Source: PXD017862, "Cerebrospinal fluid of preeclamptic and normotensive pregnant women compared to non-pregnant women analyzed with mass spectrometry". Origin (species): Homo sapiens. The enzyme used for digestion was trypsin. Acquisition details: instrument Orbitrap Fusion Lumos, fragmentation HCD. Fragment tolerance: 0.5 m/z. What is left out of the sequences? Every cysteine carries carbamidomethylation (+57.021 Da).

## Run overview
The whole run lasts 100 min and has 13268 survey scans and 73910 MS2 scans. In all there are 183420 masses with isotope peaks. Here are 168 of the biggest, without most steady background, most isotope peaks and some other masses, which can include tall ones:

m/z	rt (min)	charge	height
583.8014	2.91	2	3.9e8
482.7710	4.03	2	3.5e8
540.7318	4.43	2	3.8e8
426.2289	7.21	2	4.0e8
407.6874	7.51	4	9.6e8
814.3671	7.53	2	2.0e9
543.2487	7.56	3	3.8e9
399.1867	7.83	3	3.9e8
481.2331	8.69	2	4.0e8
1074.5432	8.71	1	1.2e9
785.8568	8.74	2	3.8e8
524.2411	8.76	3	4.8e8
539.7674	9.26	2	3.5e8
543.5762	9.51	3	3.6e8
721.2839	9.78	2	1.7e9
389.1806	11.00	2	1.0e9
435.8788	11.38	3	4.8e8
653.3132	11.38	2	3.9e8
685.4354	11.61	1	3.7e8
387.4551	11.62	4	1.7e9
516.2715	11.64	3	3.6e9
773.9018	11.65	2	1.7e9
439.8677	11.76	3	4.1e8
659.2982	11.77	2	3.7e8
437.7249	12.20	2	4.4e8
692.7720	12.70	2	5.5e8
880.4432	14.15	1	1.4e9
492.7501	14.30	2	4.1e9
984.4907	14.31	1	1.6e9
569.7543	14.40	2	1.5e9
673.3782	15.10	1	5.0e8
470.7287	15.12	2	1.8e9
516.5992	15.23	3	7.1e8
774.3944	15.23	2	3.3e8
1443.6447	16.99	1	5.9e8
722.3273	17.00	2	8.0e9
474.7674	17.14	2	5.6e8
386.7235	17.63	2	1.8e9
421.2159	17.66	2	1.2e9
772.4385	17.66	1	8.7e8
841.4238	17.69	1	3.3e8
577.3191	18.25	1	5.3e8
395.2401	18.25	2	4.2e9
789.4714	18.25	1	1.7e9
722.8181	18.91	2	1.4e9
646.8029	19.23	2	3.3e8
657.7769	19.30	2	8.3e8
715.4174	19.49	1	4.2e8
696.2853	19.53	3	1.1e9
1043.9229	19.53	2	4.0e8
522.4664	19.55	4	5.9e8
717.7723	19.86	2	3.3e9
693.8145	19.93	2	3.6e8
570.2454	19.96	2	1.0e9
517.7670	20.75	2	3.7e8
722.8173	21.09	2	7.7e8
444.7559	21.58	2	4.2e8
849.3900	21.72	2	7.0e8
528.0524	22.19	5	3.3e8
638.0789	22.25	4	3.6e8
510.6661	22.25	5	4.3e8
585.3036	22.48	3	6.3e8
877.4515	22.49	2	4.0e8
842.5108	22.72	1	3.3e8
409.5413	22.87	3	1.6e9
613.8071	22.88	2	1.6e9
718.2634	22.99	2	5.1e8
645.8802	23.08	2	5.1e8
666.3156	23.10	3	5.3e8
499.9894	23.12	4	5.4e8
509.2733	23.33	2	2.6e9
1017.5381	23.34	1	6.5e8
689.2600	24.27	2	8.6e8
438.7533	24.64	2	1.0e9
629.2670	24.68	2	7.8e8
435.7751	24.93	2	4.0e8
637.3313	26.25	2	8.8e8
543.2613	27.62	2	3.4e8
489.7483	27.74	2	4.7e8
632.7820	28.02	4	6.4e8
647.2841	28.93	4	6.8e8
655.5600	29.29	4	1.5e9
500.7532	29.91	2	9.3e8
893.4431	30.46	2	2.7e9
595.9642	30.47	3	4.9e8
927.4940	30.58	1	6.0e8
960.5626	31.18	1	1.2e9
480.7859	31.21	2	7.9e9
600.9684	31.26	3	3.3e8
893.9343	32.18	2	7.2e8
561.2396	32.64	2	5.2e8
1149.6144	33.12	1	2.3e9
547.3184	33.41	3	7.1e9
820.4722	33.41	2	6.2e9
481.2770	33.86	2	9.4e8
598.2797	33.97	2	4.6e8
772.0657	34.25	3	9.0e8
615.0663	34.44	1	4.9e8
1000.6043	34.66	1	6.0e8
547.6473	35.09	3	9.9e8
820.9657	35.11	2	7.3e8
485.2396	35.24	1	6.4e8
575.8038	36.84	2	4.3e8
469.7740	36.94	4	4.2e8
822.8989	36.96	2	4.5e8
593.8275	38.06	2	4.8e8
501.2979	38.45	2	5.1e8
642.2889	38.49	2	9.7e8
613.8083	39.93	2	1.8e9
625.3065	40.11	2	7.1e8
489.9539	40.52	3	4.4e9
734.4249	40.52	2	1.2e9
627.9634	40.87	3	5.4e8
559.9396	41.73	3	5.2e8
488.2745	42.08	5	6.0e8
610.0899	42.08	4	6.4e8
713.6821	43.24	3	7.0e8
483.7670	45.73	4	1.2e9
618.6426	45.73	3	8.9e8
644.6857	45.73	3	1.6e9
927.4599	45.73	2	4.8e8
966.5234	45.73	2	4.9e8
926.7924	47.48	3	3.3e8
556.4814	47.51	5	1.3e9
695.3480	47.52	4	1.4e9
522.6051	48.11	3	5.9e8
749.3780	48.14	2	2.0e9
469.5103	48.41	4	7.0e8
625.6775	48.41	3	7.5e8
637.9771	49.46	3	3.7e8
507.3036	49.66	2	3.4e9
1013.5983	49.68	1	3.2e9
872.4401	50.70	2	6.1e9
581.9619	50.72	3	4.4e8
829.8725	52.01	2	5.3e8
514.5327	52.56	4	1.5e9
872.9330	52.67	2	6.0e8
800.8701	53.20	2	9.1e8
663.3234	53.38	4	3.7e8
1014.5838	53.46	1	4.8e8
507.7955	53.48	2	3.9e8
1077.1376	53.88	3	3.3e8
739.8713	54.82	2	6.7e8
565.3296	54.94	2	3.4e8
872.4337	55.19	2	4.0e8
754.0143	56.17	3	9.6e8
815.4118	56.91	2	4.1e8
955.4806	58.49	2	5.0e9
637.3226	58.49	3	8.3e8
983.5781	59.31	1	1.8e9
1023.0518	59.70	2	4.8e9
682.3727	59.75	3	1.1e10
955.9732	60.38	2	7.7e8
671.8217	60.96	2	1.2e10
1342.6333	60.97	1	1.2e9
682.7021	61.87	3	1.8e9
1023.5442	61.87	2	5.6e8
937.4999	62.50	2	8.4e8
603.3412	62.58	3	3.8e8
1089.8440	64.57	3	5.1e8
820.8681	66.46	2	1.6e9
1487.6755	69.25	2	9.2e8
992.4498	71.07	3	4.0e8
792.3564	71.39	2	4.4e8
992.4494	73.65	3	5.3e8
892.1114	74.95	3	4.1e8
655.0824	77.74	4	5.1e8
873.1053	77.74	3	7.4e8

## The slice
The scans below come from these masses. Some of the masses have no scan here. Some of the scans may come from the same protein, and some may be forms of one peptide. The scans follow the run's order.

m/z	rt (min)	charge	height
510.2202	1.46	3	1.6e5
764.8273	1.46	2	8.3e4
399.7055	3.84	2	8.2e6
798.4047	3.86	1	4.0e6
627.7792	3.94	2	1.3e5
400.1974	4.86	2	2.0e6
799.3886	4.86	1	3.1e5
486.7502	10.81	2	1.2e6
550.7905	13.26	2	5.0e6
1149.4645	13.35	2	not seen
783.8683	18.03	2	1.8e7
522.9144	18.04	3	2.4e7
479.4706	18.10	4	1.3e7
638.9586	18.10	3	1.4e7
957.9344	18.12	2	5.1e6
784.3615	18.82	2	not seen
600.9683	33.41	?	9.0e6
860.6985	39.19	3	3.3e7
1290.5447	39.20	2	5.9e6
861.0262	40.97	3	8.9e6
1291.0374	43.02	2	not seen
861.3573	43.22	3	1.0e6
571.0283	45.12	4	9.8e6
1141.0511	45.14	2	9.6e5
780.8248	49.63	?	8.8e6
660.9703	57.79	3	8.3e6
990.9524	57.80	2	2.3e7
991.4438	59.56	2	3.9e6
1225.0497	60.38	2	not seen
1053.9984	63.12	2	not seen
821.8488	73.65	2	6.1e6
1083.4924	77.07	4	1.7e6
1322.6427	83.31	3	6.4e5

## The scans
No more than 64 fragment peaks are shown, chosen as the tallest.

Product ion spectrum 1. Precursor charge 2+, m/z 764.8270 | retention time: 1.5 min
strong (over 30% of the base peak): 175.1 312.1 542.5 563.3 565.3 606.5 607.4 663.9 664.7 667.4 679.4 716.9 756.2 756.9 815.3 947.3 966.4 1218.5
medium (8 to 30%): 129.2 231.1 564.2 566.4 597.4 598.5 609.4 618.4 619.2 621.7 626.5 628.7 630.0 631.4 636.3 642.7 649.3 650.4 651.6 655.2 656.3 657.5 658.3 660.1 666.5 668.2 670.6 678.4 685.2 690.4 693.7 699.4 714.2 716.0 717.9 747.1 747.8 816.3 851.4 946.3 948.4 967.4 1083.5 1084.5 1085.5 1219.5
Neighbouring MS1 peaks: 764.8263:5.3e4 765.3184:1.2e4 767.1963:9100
Ion assignments:
m/z 175.1: y1 or a2
m/z 312.1: y2
m/z 542.5: y8++
m/z 563.3: y4
m/z 564.2: y4 iso1
m/z 565.3: b5-H2O
m/z 566.4: b5-H2O iso1
m/z 606.5: y9++
m/z 609.4: b10++
m/z 663.9: y10++
m/z 678.4: y5
m/z 714.2: b6
m/z 756.2: p-H2O++
m/z 815.3: y6
m/z 851.4: b7
m/z 946.3: y7
m/z 966.4: b8
m/z 967.4: b8 iso1
m/z 1083.5: y8
Putative IDs:
  SDDKHMHDHNHR, probability 99%
From: Zinc transporter ZIP10 (SLC39A10, Q9ULF5)

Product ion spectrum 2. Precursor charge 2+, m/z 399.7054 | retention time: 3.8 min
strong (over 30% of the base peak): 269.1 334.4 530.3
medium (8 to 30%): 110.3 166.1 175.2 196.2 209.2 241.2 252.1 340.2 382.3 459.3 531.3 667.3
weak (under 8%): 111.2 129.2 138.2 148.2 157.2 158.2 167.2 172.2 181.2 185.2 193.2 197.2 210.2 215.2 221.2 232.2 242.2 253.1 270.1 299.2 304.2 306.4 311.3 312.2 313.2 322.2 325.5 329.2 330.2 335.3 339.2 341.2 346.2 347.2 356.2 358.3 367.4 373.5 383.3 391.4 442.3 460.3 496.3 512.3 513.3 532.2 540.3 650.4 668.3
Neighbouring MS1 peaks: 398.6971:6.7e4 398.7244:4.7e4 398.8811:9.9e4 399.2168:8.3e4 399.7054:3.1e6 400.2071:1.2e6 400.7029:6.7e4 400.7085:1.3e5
Ion assignments:
m/z 110.3: imm(H)
m/z 157.2: y1-H2O
m/z 158.2: y1-NH3
m/z 175.2: y1
m/z 215.2: y2-NH3
m/z 232.2: y2
m/z 241.2: a2
m/z 252.1: b2-NH3
m/z 269.1: b2
m/z 312.2: a3
m/z 322.2: b3-H2O
m/z 329.2: y3-NH3
m/z 334.4: y6++
m/z 340.2: b3
m/z 346.2: y3
m/z 459.3: y4
m/z 460.3: y4 iso1
m/z 513.3: y5-NH3
m/z 530.3: y5
m/z 531.3: y5 iso1
m/z 667.3: y6
m/z 668.3: y6 iso1
Putative IDs:
  MHAINGR, probability 99%
From: Ceruloplasmin (CP, P00450)

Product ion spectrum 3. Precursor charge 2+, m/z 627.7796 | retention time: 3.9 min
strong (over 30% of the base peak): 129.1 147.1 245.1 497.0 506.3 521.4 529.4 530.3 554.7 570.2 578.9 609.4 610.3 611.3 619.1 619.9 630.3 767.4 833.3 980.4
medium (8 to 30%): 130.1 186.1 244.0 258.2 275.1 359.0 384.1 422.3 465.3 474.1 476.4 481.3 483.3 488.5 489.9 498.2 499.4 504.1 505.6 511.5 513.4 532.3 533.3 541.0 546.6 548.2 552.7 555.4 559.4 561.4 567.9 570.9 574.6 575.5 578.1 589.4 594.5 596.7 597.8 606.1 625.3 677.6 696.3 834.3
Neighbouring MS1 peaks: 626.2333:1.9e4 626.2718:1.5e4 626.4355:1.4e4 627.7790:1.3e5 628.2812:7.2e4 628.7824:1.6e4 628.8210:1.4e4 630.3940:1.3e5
Ion assignments:
m/z 129.1: y1-H2O
m/z 147.1: y1
m/z 245.1: b2
m/z 258.2: y2-NH3
m/z 275.1: y2
m/z 359.0: b3
m/z 422.3: y3
m/z 554.7: b9++
m/z 559.4: y4
m/z 570.2: y9++
m/z 619.1: p-H2O++
m/z 625.3: b5
m/z 630.3: y5
m/z 696.3: b6
m/z 767.4: y6
m/z 833.3: b7
m/z 834.3: b7 iso1
m/z 980.4: b8
Putative IDs:
  DENEHAHFQK, probability 99%
From: Amyloid-beta precursor protein (APP, P05067)

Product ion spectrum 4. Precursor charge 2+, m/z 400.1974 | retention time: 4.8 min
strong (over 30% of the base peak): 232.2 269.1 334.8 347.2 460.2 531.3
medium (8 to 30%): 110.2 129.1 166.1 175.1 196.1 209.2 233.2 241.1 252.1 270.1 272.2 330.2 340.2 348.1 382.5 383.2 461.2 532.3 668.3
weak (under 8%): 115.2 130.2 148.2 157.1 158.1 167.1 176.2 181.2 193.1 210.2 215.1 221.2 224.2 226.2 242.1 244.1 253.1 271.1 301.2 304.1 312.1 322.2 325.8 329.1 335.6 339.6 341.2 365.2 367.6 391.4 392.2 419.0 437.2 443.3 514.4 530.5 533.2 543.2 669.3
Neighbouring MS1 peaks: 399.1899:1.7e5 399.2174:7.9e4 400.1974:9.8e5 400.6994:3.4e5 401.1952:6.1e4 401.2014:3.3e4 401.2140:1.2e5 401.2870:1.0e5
Against scan 2, the neutral mass is about 0.98 Da heavier. Recurring here: scan 2's b2, b3, y1, y2 and y6++.
Ion assignments:
m/z 110.2: imm(H)
m/z 157.1: y1-H2O
m/z 158.1: y1-NH3
m/z 175.1: y1
m/z 215.1: y2-NH3
m/z 232.2: y2
m/z 241.1: a2
m/z 252.1: b2-NH3
m/z 269.1: b2
m/z 312.1: a3
m/z 322.2: b3-H2O
m/z 329.1: y3-H2O
m/z 330.2: y3-NH3
m/z 334.8: y6++
m/z 340.2: b3
m/z 347.2: y3
m/z 460.2: y4
m/z 461.2: y4 iso1
m/z 531.3: y5
m/z 532.3: y5 iso1
m/z 668.3: y6
m/z 669.3: y6 iso1
Putative IDs:
  MHAIN(+0.98)GR, probability 90%
From: Ceruloplasmin (CP, P00450)

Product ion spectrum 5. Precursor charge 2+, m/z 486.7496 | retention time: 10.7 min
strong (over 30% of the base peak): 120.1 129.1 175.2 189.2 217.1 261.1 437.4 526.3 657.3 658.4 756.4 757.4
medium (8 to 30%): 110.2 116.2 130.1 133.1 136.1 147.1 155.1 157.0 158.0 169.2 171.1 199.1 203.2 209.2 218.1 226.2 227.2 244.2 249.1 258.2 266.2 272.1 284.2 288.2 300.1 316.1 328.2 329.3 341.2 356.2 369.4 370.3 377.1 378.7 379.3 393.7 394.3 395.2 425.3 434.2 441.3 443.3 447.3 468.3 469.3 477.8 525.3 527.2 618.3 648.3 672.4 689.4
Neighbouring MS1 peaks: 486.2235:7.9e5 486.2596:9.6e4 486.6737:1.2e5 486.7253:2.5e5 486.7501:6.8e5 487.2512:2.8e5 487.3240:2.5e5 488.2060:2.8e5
Ion assignments:
m/z 175.2: y1
m/z 189.2: a2
m/z 199.1: b2-H2O
m/z 217.1: b2
m/z 288.2: y2
m/z 316.1: b3
m/z 329.3: y5++
m/z 378.7: y6++
m/z 425.3: y3
m/z 443.3: y7++
m/z 477.8: p-H2O++
m/z 526.3: y4
m/z 527.2: y4 iso1
m/z 657.3: y5
m/z 658.4: y5 iso1
m/z 756.4: y6
m/z 757.4: y6 iso1
Putative IDs:
  SQ(+0.98)VMTHLR, probability 99%
From: Amyloid-beta precursor protein (APP, P05067)

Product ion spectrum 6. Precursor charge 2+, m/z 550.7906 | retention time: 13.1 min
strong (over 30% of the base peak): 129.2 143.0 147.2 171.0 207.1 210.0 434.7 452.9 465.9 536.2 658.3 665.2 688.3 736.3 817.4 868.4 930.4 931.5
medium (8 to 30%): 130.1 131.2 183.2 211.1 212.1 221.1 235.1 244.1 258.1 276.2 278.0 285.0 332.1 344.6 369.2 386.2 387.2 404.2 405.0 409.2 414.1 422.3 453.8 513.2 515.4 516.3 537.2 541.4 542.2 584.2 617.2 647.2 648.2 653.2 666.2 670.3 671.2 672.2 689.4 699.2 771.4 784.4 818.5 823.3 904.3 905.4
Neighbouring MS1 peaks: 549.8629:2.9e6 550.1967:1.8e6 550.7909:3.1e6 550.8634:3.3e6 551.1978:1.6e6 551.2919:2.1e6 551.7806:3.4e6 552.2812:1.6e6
Ion assignments:
m/z 129.2: y1-H2O
m/z 143.0: a2
m/z 147.2: y1
m/z 171.0: b2
m/z 276.2: y2 or y4++
m/z 344.6: y5++
m/z 386.2: y3-H2O
m/z 404.2: y3
m/z 409.2: y6++
m/z 465.9: y7++
m/z 515.4: y8++
m/z 670.3: y5-H2O
m/z 688.3: y5
m/z 689.4: y5 iso1
m/z 817.4: y6
m/z 818.5: y6 iso1
m/z 930.4: y7
m/z 931.5: y7 iso1
Putative IDs:
  AVIQ(+0.98)HFQEK, probability 99%
From: Amyloid-beta precursor protein (APP, P05067)

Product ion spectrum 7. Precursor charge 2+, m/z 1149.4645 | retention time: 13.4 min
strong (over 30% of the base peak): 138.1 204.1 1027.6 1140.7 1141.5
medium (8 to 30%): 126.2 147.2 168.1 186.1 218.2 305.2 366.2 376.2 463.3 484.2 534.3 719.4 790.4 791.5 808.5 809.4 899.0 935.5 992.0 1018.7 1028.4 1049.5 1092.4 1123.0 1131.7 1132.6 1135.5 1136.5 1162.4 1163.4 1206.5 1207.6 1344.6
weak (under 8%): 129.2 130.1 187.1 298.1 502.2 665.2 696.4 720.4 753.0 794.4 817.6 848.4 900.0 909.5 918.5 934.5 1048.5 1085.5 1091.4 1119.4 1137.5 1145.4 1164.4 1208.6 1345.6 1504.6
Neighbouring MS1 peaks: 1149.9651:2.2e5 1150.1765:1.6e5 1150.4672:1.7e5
Ion assignments:
m/z 129.2: y1-H2O
m/z 147.2: y1
m/z 218.2: y2
m/z 298.1: b3-H2O
m/z 305.2: y3
m/z 376.2: y4
m/z 463.3: y5
m/z 484.2: b5-H2O
m/z 502.2: b5
m/z 534.3: y6
m/z 665.2: b6
m/z 719.4: y8
m/z 720.4: y8 iso1
m/z 753.0: y15++
m/z 790.4: b14++
m/z 794.4: b7
m/z 808.5: y16-H2O++
m/z 817.6: y16++
m/z 848.4: y9
m/z 899.0: y17++
m/z 935.5: y10
m/z 992.0: y19++
m/z 1018.7: y20-H2O++
m/z 1027.6: y20++
m/z 1049.5: y11
m/z 1091.4: b9
m/z 1119.4: y12-NH3
m/z 1136.5: y12
m/z 1137.5: y12 iso1
m/z 1140.7: p-H2O++
m/z 1145.4: b10-NH3
m/z 1162.4: b10
m/z 1207.6: y13
m/z 1208.6: y13 iso1
m/z 1344.6: y14
m/z 1504.6: y15
Putative IDs:
  EDAGEYECHASNSQ(+0.98)GQASASAK, probability 85%
  EDAGEYECHASNSQGQ(+0.98)ASASAK, probability 10%
The peaks do not settle the modification site.
From: Insulin-like growth factor-binding protein 7 (IGFBP7, Q16270)

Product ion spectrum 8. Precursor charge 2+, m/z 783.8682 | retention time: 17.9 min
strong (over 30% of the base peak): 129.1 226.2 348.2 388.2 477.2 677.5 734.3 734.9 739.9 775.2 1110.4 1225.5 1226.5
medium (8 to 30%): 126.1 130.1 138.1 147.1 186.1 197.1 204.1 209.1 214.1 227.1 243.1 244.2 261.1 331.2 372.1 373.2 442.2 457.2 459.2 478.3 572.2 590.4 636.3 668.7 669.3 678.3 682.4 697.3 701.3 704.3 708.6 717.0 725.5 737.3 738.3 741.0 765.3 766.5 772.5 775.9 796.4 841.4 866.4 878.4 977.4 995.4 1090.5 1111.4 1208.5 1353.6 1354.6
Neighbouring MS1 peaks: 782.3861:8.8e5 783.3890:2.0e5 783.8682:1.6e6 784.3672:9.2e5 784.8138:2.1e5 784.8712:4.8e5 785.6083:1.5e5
Ion assignments:
m/z 129.1: y1-H2O
m/z 147.1: y1
m/z 186.1: a2
m/z 197.1: b2-NH3
m/z 214.1: b2
m/z 243.1: y2-H2O
m/z 261.1: y2
m/z 331.2: y3-NH3
m/z 348.2: y3
m/z 457.2: b4
m/z 459.2: y4-H2O
m/z 477.2: y4
m/z 478.3: y4 iso1
m/z 572.2: b5
m/z 590.4: y5
m/z 677.5: y11++
m/z 701.3: b6
m/z 734.3: y12++
m/z 737.3: y6
m/z 738.3: y6 iso1
m/z 775.2: p-H2O++
m/z 866.4: y7
m/z 977.4: b8
m/z 995.4: y8
m/z 1090.5: b9
m/z 1110.4: y9
m/z 1111.4: y9 iso1
m/z 1208.5: y10-NH3
m/z 1225.5: y10
m/z 1226.5: y10 iso1
m/z 1353.6: y11
m/z 1354.6: y11 iso1
Putative IDs:
  VNKDDEEFIESNK, probability 99%
From: Ceruloplasmin (CP, P00450)

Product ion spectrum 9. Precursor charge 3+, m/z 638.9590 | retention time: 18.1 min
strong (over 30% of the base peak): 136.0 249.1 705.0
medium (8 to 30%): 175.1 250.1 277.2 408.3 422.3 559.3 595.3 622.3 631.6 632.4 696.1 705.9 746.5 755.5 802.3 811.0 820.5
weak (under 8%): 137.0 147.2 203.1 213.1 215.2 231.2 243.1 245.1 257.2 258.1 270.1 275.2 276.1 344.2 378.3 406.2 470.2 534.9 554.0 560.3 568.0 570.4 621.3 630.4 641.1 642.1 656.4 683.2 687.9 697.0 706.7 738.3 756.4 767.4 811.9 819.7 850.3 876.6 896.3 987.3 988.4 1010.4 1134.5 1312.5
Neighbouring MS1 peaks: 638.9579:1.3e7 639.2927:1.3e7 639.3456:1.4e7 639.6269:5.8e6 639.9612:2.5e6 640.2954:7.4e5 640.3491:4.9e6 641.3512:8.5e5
Compared with scan 3, the neutral mass is about 660.31 Da heavier. The peaks in common include scan 3's y1, y2, y3, y4, y5, y6 and y9++.
Ion assignments:
m/z 136.0: imm(Y)
m/z 147.2: y1
m/z 249.1: a2
m/z 257.2: y2-H2O
m/z 258.1: y2-NH3
m/z 275.2: y2
m/z 277.2: b2
m/z 378.3: a3
m/z 406.2: b3
m/z 422.3: y3
m/z 559.3: y4
m/z 560.3: y4 iso1
m/z 570.4: y9++
m/z 630.4: y5
m/z 656.4: y11++
m/z 696.1: y12-H2O++
m/z 705.0: y12++
m/z 746.5: y13-H2O++
m/z 755.5: y13++
m/z 767.4: y6
m/z 811.0: y14-H2O++
m/z 896.3: y7
m/z 1010.4: y8
Putative IDs:
  YLETPGDENEHAHFQK, probability 99%
From: Amyloid-beta precursor protein (APP, P05067)

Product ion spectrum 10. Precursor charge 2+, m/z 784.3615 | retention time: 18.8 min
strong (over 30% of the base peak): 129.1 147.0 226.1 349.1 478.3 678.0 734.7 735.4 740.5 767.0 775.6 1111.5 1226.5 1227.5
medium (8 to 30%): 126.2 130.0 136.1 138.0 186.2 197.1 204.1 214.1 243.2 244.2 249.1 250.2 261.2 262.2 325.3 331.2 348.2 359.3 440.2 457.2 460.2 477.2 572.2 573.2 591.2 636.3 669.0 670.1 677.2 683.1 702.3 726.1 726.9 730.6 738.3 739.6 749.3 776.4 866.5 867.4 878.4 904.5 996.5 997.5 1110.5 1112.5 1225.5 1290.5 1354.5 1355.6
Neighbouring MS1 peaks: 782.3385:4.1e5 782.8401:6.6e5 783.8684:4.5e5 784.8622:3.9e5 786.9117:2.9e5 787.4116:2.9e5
Relative to scan 8, the neutral mass is about 0.99 Da heavier. Shared peaks include that scan's b2, b4, b5, y1, y11++ and y12++.
Ion assignments:
m/z 129.1: y1-H2O
m/z 147.0: y1
m/z 186.2: a2
m/z 197.1: b2-NH3
m/z 214.1: b2
m/z 262.2: y2
m/z 325.3: b3-NH3
m/z 331.2: y3-H2O
m/z 349.1: y3
m/z 440.2: b4-NH3
m/z 457.2: b4
m/z 460.2: y4-H2O
m/z 478.3: y4
m/z 572.2: b5
m/z 591.2: y5
m/z 678.0: y11++
m/z 734.7: y12++
m/z 738.3: y6
m/z 775.6: p-H2O++
m/z 867.4: y7
m/z 996.5: y8
m/z 997.5: y8 iso1
m/z 1111.5: y9
m/z 1112.5: y9 iso1
m/z 1226.5: y10
m/z 1227.5: y10 iso1
m/z 1354.5: y11
m/z 1355.6: y11 iso1
Putative IDs:
  VNKDDEEFIESN(+0.98)K, probability 85%
From: Ceruloplasmin (CP, P00450)

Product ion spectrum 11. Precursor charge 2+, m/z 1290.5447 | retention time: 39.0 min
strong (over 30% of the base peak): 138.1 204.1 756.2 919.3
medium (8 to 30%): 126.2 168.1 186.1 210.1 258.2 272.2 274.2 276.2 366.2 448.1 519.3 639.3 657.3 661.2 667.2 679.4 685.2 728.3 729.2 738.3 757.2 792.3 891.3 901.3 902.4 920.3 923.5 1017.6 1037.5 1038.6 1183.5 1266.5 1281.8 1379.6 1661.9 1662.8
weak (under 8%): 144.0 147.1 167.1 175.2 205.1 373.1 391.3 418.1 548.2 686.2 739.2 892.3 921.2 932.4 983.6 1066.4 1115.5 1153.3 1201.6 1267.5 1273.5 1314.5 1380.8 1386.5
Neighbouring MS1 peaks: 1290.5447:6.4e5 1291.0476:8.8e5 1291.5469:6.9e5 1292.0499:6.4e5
Ion assignments:
m/z 147.1: y1
m/z 258.2: y2-H2O
m/z 276.2: y2
m/z 373.1: y3-H2O
m/z 391.3: y3
m/z 448.1: y4
m/z 519.3: y5
m/z 548.2: b4
m/z 661.2: y6-H2O
m/z 667.2: b5-H2O
m/z 679.4: y6
m/z 685.2: b5
m/z 686.2: b5 iso1
m/z 728.3: a6
m/z 738.3: b6-H2O
m/z 756.2: b6
m/z 757.2: b6 iso1
m/z 792.3: y7
m/z 891.3: a7
m/z 901.3: b7-H2O
m/z 919.3: b7
m/z 920.3: b7 iso1
m/z 923.5: y8
m/z 1037.5: y9
m/z 1183.5: b10-H2O
m/z 1201.6: b10
m/z 1266.5: y11
m/z 1267.5: y11 iso1
m/z 1281.8: p-H2O++
m/z 1314.5: b11
m/z 1379.6: y12
m/z 1380.8: y12 iso1
m/z 1661.9: y15
m/z 1662.8: y15 iso1
Putative IDs:
  EECEHAYPGQITQNMLCAGDEK, probability 99%
From: Kallikrein-6 (KLK6, Q92876)

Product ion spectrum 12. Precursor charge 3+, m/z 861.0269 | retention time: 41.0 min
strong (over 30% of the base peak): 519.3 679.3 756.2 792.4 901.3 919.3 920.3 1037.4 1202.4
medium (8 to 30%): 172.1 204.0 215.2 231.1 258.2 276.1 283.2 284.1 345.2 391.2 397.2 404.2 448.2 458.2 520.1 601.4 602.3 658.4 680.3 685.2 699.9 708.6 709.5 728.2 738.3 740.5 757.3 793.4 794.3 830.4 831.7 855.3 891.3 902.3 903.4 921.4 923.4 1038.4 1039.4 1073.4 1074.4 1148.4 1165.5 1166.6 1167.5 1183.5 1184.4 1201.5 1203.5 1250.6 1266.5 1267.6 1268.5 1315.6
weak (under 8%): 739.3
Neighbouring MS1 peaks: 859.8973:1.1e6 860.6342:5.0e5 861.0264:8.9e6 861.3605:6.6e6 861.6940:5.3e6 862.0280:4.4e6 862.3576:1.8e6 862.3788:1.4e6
Ion assignments:
m/z 231.1: a2
m/z 276.1: y2
m/z 391.2: y3
m/z 448.2: y4
m/z 519.3: y5
m/z 520.1: y5 iso1
m/z 658.4: b11++
m/z 679.3: y6
m/z 680.3: y6 iso1
m/z 685.2: b5
m/z 699.9: b12-H2O++
m/z 708.6: b12++
m/z 728.2: a6
m/z 738.3: b6-H2O
m/z 739.3: b6-H2O iso1
m/z 756.2: b6
m/z 757.3: b6 iso1
m/z 792.4: y7
m/z 793.4: y7 iso1
m/z 831.7: y15++
m/z 855.3: p-H2O+++
m/z 901.3: b7-H2O
m/z 902.3: b7-H2O iso1
m/z 919.3: b7
m/z 920.3: b7 iso1
m/z 923.4: y8
m/z 1037.4: y9
m/z 1038.4: y9 iso1
m/z 1073.4: b9
m/z 1148.4: y10-NH3
m/z 1165.5: y10
m/z 1202.4: b10
m/z 1203.5: b10 iso1
m/z 1266.5: y11
m/z 1315.6: b11
Putative IDs:
  EECEHAYPGQ(+0.98)ITQNMLCAGDEK, probability 50%
  EECEHAYPGQITQ(+0.98)NMLCAGDEK, probability 25%
  EECEHAYPGQITQN(+0.98)MLCAGDEK, probability 10%
The peaks do not settle the modification site.
From: Kallikrein-6 (KLK6, Q92876)

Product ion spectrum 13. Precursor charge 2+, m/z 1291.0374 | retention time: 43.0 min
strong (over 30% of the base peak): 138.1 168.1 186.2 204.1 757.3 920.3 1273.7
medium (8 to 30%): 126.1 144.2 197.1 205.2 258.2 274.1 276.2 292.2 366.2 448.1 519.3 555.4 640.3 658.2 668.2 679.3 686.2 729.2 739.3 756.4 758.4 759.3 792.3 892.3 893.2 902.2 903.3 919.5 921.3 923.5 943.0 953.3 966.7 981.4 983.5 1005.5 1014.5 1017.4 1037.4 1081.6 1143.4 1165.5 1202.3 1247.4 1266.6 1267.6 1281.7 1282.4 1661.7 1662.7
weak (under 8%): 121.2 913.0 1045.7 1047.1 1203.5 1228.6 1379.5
Ion assignments: no assignments
Putative IDs: no reliable match

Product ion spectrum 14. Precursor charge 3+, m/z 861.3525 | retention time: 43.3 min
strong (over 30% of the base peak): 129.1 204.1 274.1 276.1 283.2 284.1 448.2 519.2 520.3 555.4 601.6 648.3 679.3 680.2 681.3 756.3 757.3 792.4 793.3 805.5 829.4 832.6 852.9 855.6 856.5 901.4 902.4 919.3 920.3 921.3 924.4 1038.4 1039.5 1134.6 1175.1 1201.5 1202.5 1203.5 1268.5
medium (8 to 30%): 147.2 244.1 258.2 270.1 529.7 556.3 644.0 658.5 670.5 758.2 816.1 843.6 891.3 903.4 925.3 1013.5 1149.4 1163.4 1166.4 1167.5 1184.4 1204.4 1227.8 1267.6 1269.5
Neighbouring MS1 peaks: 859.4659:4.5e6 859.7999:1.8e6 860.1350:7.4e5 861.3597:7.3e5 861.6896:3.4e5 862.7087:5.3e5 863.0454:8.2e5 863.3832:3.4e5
Compared with scan 11, this peptide measures about 1.96 Da heavier. Shared peaks include that scan's b6, b7, y1, y2, y4, y5, y6 and y7.
Ion assignments:
m/z 129.1: y1-H2O
m/z 147.2: y1
m/z 258.2: y2-H2O
m/z 276.1: y2
m/z 448.2: y4
m/z 519.2: y5
m/z 658.5: b11++
m/z 679.3: y6
m/z 756.3: b6
m/z 792.4: y7
m/z 832.6: y15++
m/z 855.6: p-H2O+++
m/z 891.3: a7
m/z 901.4: b7-H2O
m/z 919.3: b7
m/z 1038.4: y9
m/z 1039.5: y9 iso1
m/z 1149.4: y10-NH3
m/z 1166.4: y10
m/z 1184.4: b10-H2O
m/z 1202.5: b10
m/z 1203.5: b10 iso1
m/z 1267.6: y11
Putative IDs:
  EECEHAYPGQ(+0.98)ITQN(+0.98)MLCAGDEK, probability 70%
  EECEHAYPGQITQ(+0.98)N(+0.98)MLCAGDEK, probability 10%
  EECEHAYPGQ(+0.98)ITQ(+0.98)NMLCAGDEK, probability 10%
The peaks do not settle the modification site.
From: Kallikrein-6 (KLK6, Q92876)

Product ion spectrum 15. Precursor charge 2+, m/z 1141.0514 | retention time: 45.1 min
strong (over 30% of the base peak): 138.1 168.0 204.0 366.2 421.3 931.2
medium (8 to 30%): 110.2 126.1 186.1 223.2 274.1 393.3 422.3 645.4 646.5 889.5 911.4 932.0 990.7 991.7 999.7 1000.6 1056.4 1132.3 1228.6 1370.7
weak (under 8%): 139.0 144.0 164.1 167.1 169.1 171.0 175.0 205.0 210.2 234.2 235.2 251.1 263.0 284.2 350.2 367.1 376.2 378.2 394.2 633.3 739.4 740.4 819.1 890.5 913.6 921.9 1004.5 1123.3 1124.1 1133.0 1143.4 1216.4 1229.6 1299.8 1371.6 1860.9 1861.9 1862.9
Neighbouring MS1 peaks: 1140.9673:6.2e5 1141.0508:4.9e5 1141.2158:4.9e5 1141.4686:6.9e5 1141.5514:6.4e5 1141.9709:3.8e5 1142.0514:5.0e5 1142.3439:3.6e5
Ion assignments:
m/z 110.2: imm(H)
m/z 171.0: b2
m/z 175.0: y1
m/z 284.2: b3
m/z 393.3: a4
m/z 421.3: b4
m/z 422.3: b4 iso1
m/z 633.3: b6
m/z 645.4: y5
m/z 646.5: y5 iso1
m/z 889.5: y7
m/z 890.5: y7 iso1
m/z 911.4: b8
m/z 921.9: y16-H2O++
m/z 931.2: y16++
m/z 990.7: y17-H2O++
m/z 999.7: y17++
m/z 1004.5: y8
m/z 1056.4: y18++
m/z 1132.3: p-H2O++
m/z 1228.6: y10
m/z 1229.6: y10 iso1
m/z 1370.7: y12
m/z 1371.6: y12 iso1
m/z 1860.9: y16
m/z 1861.9: y16 iso1
Putative IDs:
  AVIHPDYDAASHDQ(+0.98)DIMLLR, probability 95%
From: Kallikrein-6 (KLK6, Q92876)

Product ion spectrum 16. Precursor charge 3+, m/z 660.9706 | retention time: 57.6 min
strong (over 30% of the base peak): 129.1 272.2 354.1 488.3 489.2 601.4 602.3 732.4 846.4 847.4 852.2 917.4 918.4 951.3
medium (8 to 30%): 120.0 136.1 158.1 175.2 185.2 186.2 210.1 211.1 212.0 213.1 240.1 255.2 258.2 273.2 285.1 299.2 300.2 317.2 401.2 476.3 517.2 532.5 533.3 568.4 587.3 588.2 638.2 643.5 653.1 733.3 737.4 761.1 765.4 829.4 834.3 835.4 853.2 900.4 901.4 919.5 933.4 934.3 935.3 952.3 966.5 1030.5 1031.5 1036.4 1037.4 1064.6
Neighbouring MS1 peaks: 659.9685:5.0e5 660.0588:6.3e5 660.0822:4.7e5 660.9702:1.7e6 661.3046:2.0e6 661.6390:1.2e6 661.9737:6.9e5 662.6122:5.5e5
Ion assignments:
m/z 136.1: imm(Y)
m/z 158.1: y1-NH3
m/z 175.2: y1
m/z 240.1: b2-H2O
m/z 255.2: y2-NH3
m/z 258.2: b2
m/z 272.2: y2
m/z 354.1: b3-H2O
m/z 401.2: y3
m/z 476.3: b8++
m/z 488.3: y4
m/z 489.2: y4 iso1
m/z 517.2: b4-H2O
m/z 568.4: b10++
m/z 601.4: y5
m/z 602.3: y5 iso1
m/z 732.4: y6
m/z 733.3: y6 iso1
m/z 737.4: b6
m/z 829.4: y7-NH3
m/z 834.3: b7-H2O
m/z 846.4: y7
m/z 847.4: y7 iso1
m/z 852.2: b7
m/z 853.2: b7 iso1
m/z 900.4: y8-NH3
m/z 901.4: y8-NH3 iso1
m/z 917.4: y8
m/z 918.4: y8 iso1
m/z 951.3: b8
m/z 952.3: b8 iso1
m/z 1030.5: y9
m/z 1031.5: y9 iso1
m/z 1064.6: b9
Putative IDs:
  EQNYSDDVLANMISEPR, probability 99%
From: Amyloid-beta precursor protein (APP, P05067)

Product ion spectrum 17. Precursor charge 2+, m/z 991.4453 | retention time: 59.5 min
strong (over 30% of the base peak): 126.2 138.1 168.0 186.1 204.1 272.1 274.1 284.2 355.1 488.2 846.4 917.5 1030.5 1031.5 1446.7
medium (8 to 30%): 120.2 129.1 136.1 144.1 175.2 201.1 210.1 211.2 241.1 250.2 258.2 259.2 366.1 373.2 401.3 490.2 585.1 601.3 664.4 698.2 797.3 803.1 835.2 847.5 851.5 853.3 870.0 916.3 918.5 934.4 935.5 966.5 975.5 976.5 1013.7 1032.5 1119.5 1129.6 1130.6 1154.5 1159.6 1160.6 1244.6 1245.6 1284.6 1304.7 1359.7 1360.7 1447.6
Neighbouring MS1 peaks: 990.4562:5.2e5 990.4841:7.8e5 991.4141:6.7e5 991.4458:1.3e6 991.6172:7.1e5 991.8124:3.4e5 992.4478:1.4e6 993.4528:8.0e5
Relative to scan 16, this peptide measures about 0.99 Da heavier. Shared peaks include that scan's y1, y2, y3, y4, y5, y7, y8 and y9.
Ion assignments:
m/z 136.1: imm(Y)
m/z 175.2: y1
m/z 241.1: b2-H2O
m/z 259.2: b2
m/z 272.1: y2
m/z 355.1: b3-H2O
m/z 373.2: b3
m/z 401.3: y3
m/z 488.2: y4
m/z 601.3: y5
m/z 835.2: b7-H2O
m/z 846.4: y7
m/z 847.5: y7 iso1
m/z 853.3: b7
m/z 917.5: y8
m/z 918.5: y8 iso1
m/z 934.4: b8-H2O
m/z 1030.5: y9
m/z 1031.5: y9 iso1
m/z 1119.5: b10-NH3
m/z 1129.6: y10
m/z 1130.6: y10 iso1
m/z 1244.6: y11
m/z 1359.7: y12
m/z 1360.7: y12 iso1
m/z 1446.7: y13
m/z 1447.6: y13 iso1
Putative IDs:
  EQ(+0.98)NYSDDVLANMISEPR, probability 60%
  EQN(+0.98)YSDDVLANMISEPR, probability 40%
The peaks do not settle the modification site.
From: Amyloid-beta precursor protein (APP, P05067)

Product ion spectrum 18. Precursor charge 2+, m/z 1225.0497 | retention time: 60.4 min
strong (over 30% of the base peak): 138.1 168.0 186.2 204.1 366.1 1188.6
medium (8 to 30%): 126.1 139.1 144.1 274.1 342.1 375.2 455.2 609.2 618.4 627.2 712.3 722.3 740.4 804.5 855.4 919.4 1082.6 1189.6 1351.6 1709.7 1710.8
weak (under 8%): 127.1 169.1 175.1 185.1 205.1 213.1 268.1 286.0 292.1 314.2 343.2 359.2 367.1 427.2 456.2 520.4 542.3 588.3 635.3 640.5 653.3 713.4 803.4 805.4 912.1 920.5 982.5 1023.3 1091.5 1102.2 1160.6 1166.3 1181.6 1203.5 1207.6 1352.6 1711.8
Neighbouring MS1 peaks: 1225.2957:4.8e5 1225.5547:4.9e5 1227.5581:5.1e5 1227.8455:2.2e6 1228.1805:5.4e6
Ion assignments:
m/z 175.1: y1
m/z 185.1: b2
m/z 268.1: b3-H2O
m/z 375.2: y3
m/z 609.2: b6-H2O
m/z 618.4: y6
m/z 627.2: b6
m/z 712.3: a7
m/z 722.3: b7-H2O
m/z 740.4: b7
m/z 804.5: y7
m/z 805.4: y7 iso1
m/z 855.4: y15++
m/z 912.1: y16++
m/z 919.4: y8
m/z 1082.6: y19++
m/z 1091.5: y10
m/z 1181.6: y21++
m/z 1188.6: y11
m/z 1189.6: y11 iso1
m/z 1351.6: y12
m/z 1352.6: y12 iso1
m/z 1709.7: y15
m/z 1710.8: y15 iso1
Putative IDs:
  SPTPDELPTCYPGDDWSGVSLR, probability 99%
From: Heparan-sulfate 6-O-sulfotransferase 3 (HS6ST3, Q8IZP7)

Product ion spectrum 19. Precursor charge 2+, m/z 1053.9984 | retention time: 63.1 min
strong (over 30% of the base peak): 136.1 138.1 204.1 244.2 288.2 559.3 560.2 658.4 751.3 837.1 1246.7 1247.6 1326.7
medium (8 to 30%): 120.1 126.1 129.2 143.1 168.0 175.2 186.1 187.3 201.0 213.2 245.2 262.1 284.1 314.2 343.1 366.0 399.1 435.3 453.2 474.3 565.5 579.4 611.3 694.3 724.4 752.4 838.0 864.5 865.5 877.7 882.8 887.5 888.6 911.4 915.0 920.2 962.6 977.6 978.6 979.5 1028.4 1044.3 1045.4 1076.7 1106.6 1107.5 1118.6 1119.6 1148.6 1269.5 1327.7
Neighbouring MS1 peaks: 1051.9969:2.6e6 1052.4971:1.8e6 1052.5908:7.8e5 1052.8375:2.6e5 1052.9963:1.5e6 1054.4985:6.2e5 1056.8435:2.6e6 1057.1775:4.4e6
Ion assignments:
m/z 120.1: imm(F)
m/z 136.1: imm(Y)
m/z 175.2: y1
m/z 244.2: y2-H2O
m/z 262.1: y2
m/z 288.2: b3
m/z 435.3: b4
m/z 474.3: y4
m/z 611.3: y5
m/z 724.4: y6
m/z 837.1: y14++
m/z 887.5: y7
m/z 1045.4: p-H2O++
m/z 1118.6: y9
m/z 1246.7: y10
m/z 1247.6: y10 iso1
Putative IDs:
  DGDFPDTIQCAYIHLVSR, probability 99%
From: Kallikrein-6 (KLK6, Q92876)

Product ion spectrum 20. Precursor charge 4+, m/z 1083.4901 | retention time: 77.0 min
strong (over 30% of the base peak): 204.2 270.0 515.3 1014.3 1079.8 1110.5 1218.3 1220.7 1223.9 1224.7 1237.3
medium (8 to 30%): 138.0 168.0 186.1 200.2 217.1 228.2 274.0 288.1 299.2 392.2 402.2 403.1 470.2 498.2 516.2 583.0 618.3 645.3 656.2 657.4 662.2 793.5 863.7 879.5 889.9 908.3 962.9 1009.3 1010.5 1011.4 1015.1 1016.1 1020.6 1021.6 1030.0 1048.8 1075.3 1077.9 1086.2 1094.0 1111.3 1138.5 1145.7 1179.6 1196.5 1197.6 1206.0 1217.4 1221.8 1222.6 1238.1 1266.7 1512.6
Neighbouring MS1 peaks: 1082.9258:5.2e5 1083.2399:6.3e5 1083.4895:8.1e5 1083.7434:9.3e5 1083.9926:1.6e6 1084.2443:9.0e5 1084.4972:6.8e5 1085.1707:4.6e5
Ion assignments:
m/z 217.1: b2
m/z 270.0: b3-H2O
m/z 288.1: b3
m/z 392.2: y4
m/z 402.2: b4
m/z 498.2: b5-NH3
m/z 515.3: b5
m/z 645.3: b6-NH3
m/z 656.2: y6
m/z 662.2: b6
m/z 793.5: y7
m/z 863.7: y15++
m/z 1014.3: y26+++
m/z 1086.2: b19++
m/z 1110.5: y10
m/z 1111.3: y10 iso1
m/z 1220.7: b22-H2O++
m/z 1223.9: y32+++
m/z 1237.3: y22++
m/z 1512.6: y13
Putative IDs:
  DTANLFPQ(+0.98)TSLTLHMWPDTEGTFNVECLTTDHYTGGMK as its M+1 isotope, probability 55%
  DTAN(+0.98)LFPQTSLTLHMWPDTEGTFNVECLTTDHYTGGMK as its M+1 isotope, probability 25%
From: Ceruloplasmin (CP, P00450), if the peptide is right

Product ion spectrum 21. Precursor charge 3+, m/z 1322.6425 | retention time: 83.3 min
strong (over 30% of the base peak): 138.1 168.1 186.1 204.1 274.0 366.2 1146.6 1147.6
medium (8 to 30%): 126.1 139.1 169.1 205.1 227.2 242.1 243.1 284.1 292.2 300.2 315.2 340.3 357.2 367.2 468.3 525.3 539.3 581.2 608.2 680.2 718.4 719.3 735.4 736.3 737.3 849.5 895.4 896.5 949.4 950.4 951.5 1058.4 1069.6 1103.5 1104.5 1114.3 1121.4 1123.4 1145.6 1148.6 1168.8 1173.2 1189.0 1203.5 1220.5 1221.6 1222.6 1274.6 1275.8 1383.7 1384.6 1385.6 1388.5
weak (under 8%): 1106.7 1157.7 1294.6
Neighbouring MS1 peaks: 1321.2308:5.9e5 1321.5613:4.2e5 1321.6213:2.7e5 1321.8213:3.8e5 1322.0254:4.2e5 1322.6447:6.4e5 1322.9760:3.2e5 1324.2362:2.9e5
Ion assignments:
m/z 300.2: b3
m/z 525.3: y8++
m/z 608.2: y4
m/z 719.3: y5-NH3
m/z 736.3: y5
m/z 737.3: y5 iso1
m/z 849.5: y6
m/z 950.4: y7
m/z 951.5: y7 iso1
m/z 1058.4: y18++
m/z 1103.5: b9-H2O
m/z 1104.5: b9-NH3
m/z 1121.4: b9
m/z 1146.6: y9
m/z 1147.6: y9 iso1
m/z 1189.0: b20++
m/z 1203.5: b10-NH3
m/z 1220.5: b10
m/z 1274.6: y10
m/z 1383.7: b11
m/z 1384.6: b11 iso1
m/z 1388.5: y11
Putative IDs:
  EGILQYCQEVYPELQITNVVEANQPVTIQN(+0.98)WCK as its M+1 isotope, probability 85%
From: Amyloid-beta precursor protein (APP, P05067)

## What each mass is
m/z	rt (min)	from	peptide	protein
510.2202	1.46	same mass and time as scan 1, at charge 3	SDDKHMHDHNHR	SLC39A10
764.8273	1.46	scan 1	SDDKHMHDHNHR	SLC39A10
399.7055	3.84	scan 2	MHAINGR	CP
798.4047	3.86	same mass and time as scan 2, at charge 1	MHAINGR	CP
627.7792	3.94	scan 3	DENEHAHFQK	APP
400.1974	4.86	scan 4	MHAIN(+0.98)GR	CP
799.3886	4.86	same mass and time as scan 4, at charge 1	MHAIN(+0.98)GR	CP
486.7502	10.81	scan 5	SQ(+0.98)VMTHLR	APP
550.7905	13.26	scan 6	AVIQ(+0.98)HFQEK	APP
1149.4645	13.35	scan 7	EDAGEYECHASNSQ(+0.98)GQASASAK (site uncertain)	IGFBP7
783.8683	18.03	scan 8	VNKDDEEFIESNK	CP
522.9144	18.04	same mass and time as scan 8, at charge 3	VNKDDEEFIESNK	CP
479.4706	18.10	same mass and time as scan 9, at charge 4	YLETPGDENEHAHFQK	APP
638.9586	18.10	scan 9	YLETPGDENEHAHFQK	APP
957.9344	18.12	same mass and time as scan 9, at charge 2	YLETPGDENEHAHFQK	APP
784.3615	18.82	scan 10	VNKDDEEFIESN(+0.98)K	CP
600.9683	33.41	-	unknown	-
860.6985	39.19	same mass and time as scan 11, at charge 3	EECEHAYPGQITQNMLCAGDEK	KLK6
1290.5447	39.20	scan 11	EECEHAYPGQITQNMLCAGDEK	KLK6
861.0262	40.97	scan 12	EECEHAYPGQ(+0.98)ITQNMLCAGDEK (site uncertain)	KLK6
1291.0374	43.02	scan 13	unknown	-
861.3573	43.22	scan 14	EECEHAYPGQ(+0.98)ITQN(+0.98)MLCAGDEK (site uncertain)	KLK6
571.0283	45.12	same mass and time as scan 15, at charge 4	AVIHPDYDAASHDQ(+0.98)DIMLLR	KLK6
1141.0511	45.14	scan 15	AVIHPDYDAASHDQ(+0.98)DIMLLR	KLK6
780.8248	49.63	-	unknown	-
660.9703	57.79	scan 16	EQNYSDDVLANMISEPR	APP
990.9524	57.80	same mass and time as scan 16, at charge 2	EQNYSDDVLANMISEPR	APP
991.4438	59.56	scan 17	EQ(+0.98)NYSDDVLANMISEPR (site uncertain)	APP
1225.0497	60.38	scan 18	SPTPDELPTCYPGDDWSGVSLR	HS6ST3
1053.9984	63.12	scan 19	DGDFPDTIQCAYIHLVSR	KLK6
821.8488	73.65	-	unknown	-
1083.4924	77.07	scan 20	DTANLFPQ(+0.98)TSLTLHMWPDTEGTFNVECLTTDHYTGGMK as its M+1 isotope (uncertain)	CP, if the peptide is right
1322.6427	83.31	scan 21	EGILQYCQEVYPELQITNVVEANQPVTIQN(+0.98)WCK as its M+1 isotope	APP

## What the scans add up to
- Scans 2, 4, 8 and 10: 2 peptides of Ceruloplasmin (CP, P00450). These scans cover residues 945-964 of its 1065 residues. Scan 20 may belong here too.
- Scans 3, 5, 6, 9, 16, 17 and 21: 6 peptides of Amyloid-beta precursor protein (APP, P05067). These scans cover residues 67-99, 378-393, 430-438, 528-535 and 569-585 of its 770 residues.
- Scans 11, 12, 14, 15 and 19: 3 peptides of Kallikrein-6 (KLK6, Q92876). These scans cover residues 92-111 and 148-187 of its 244 residues.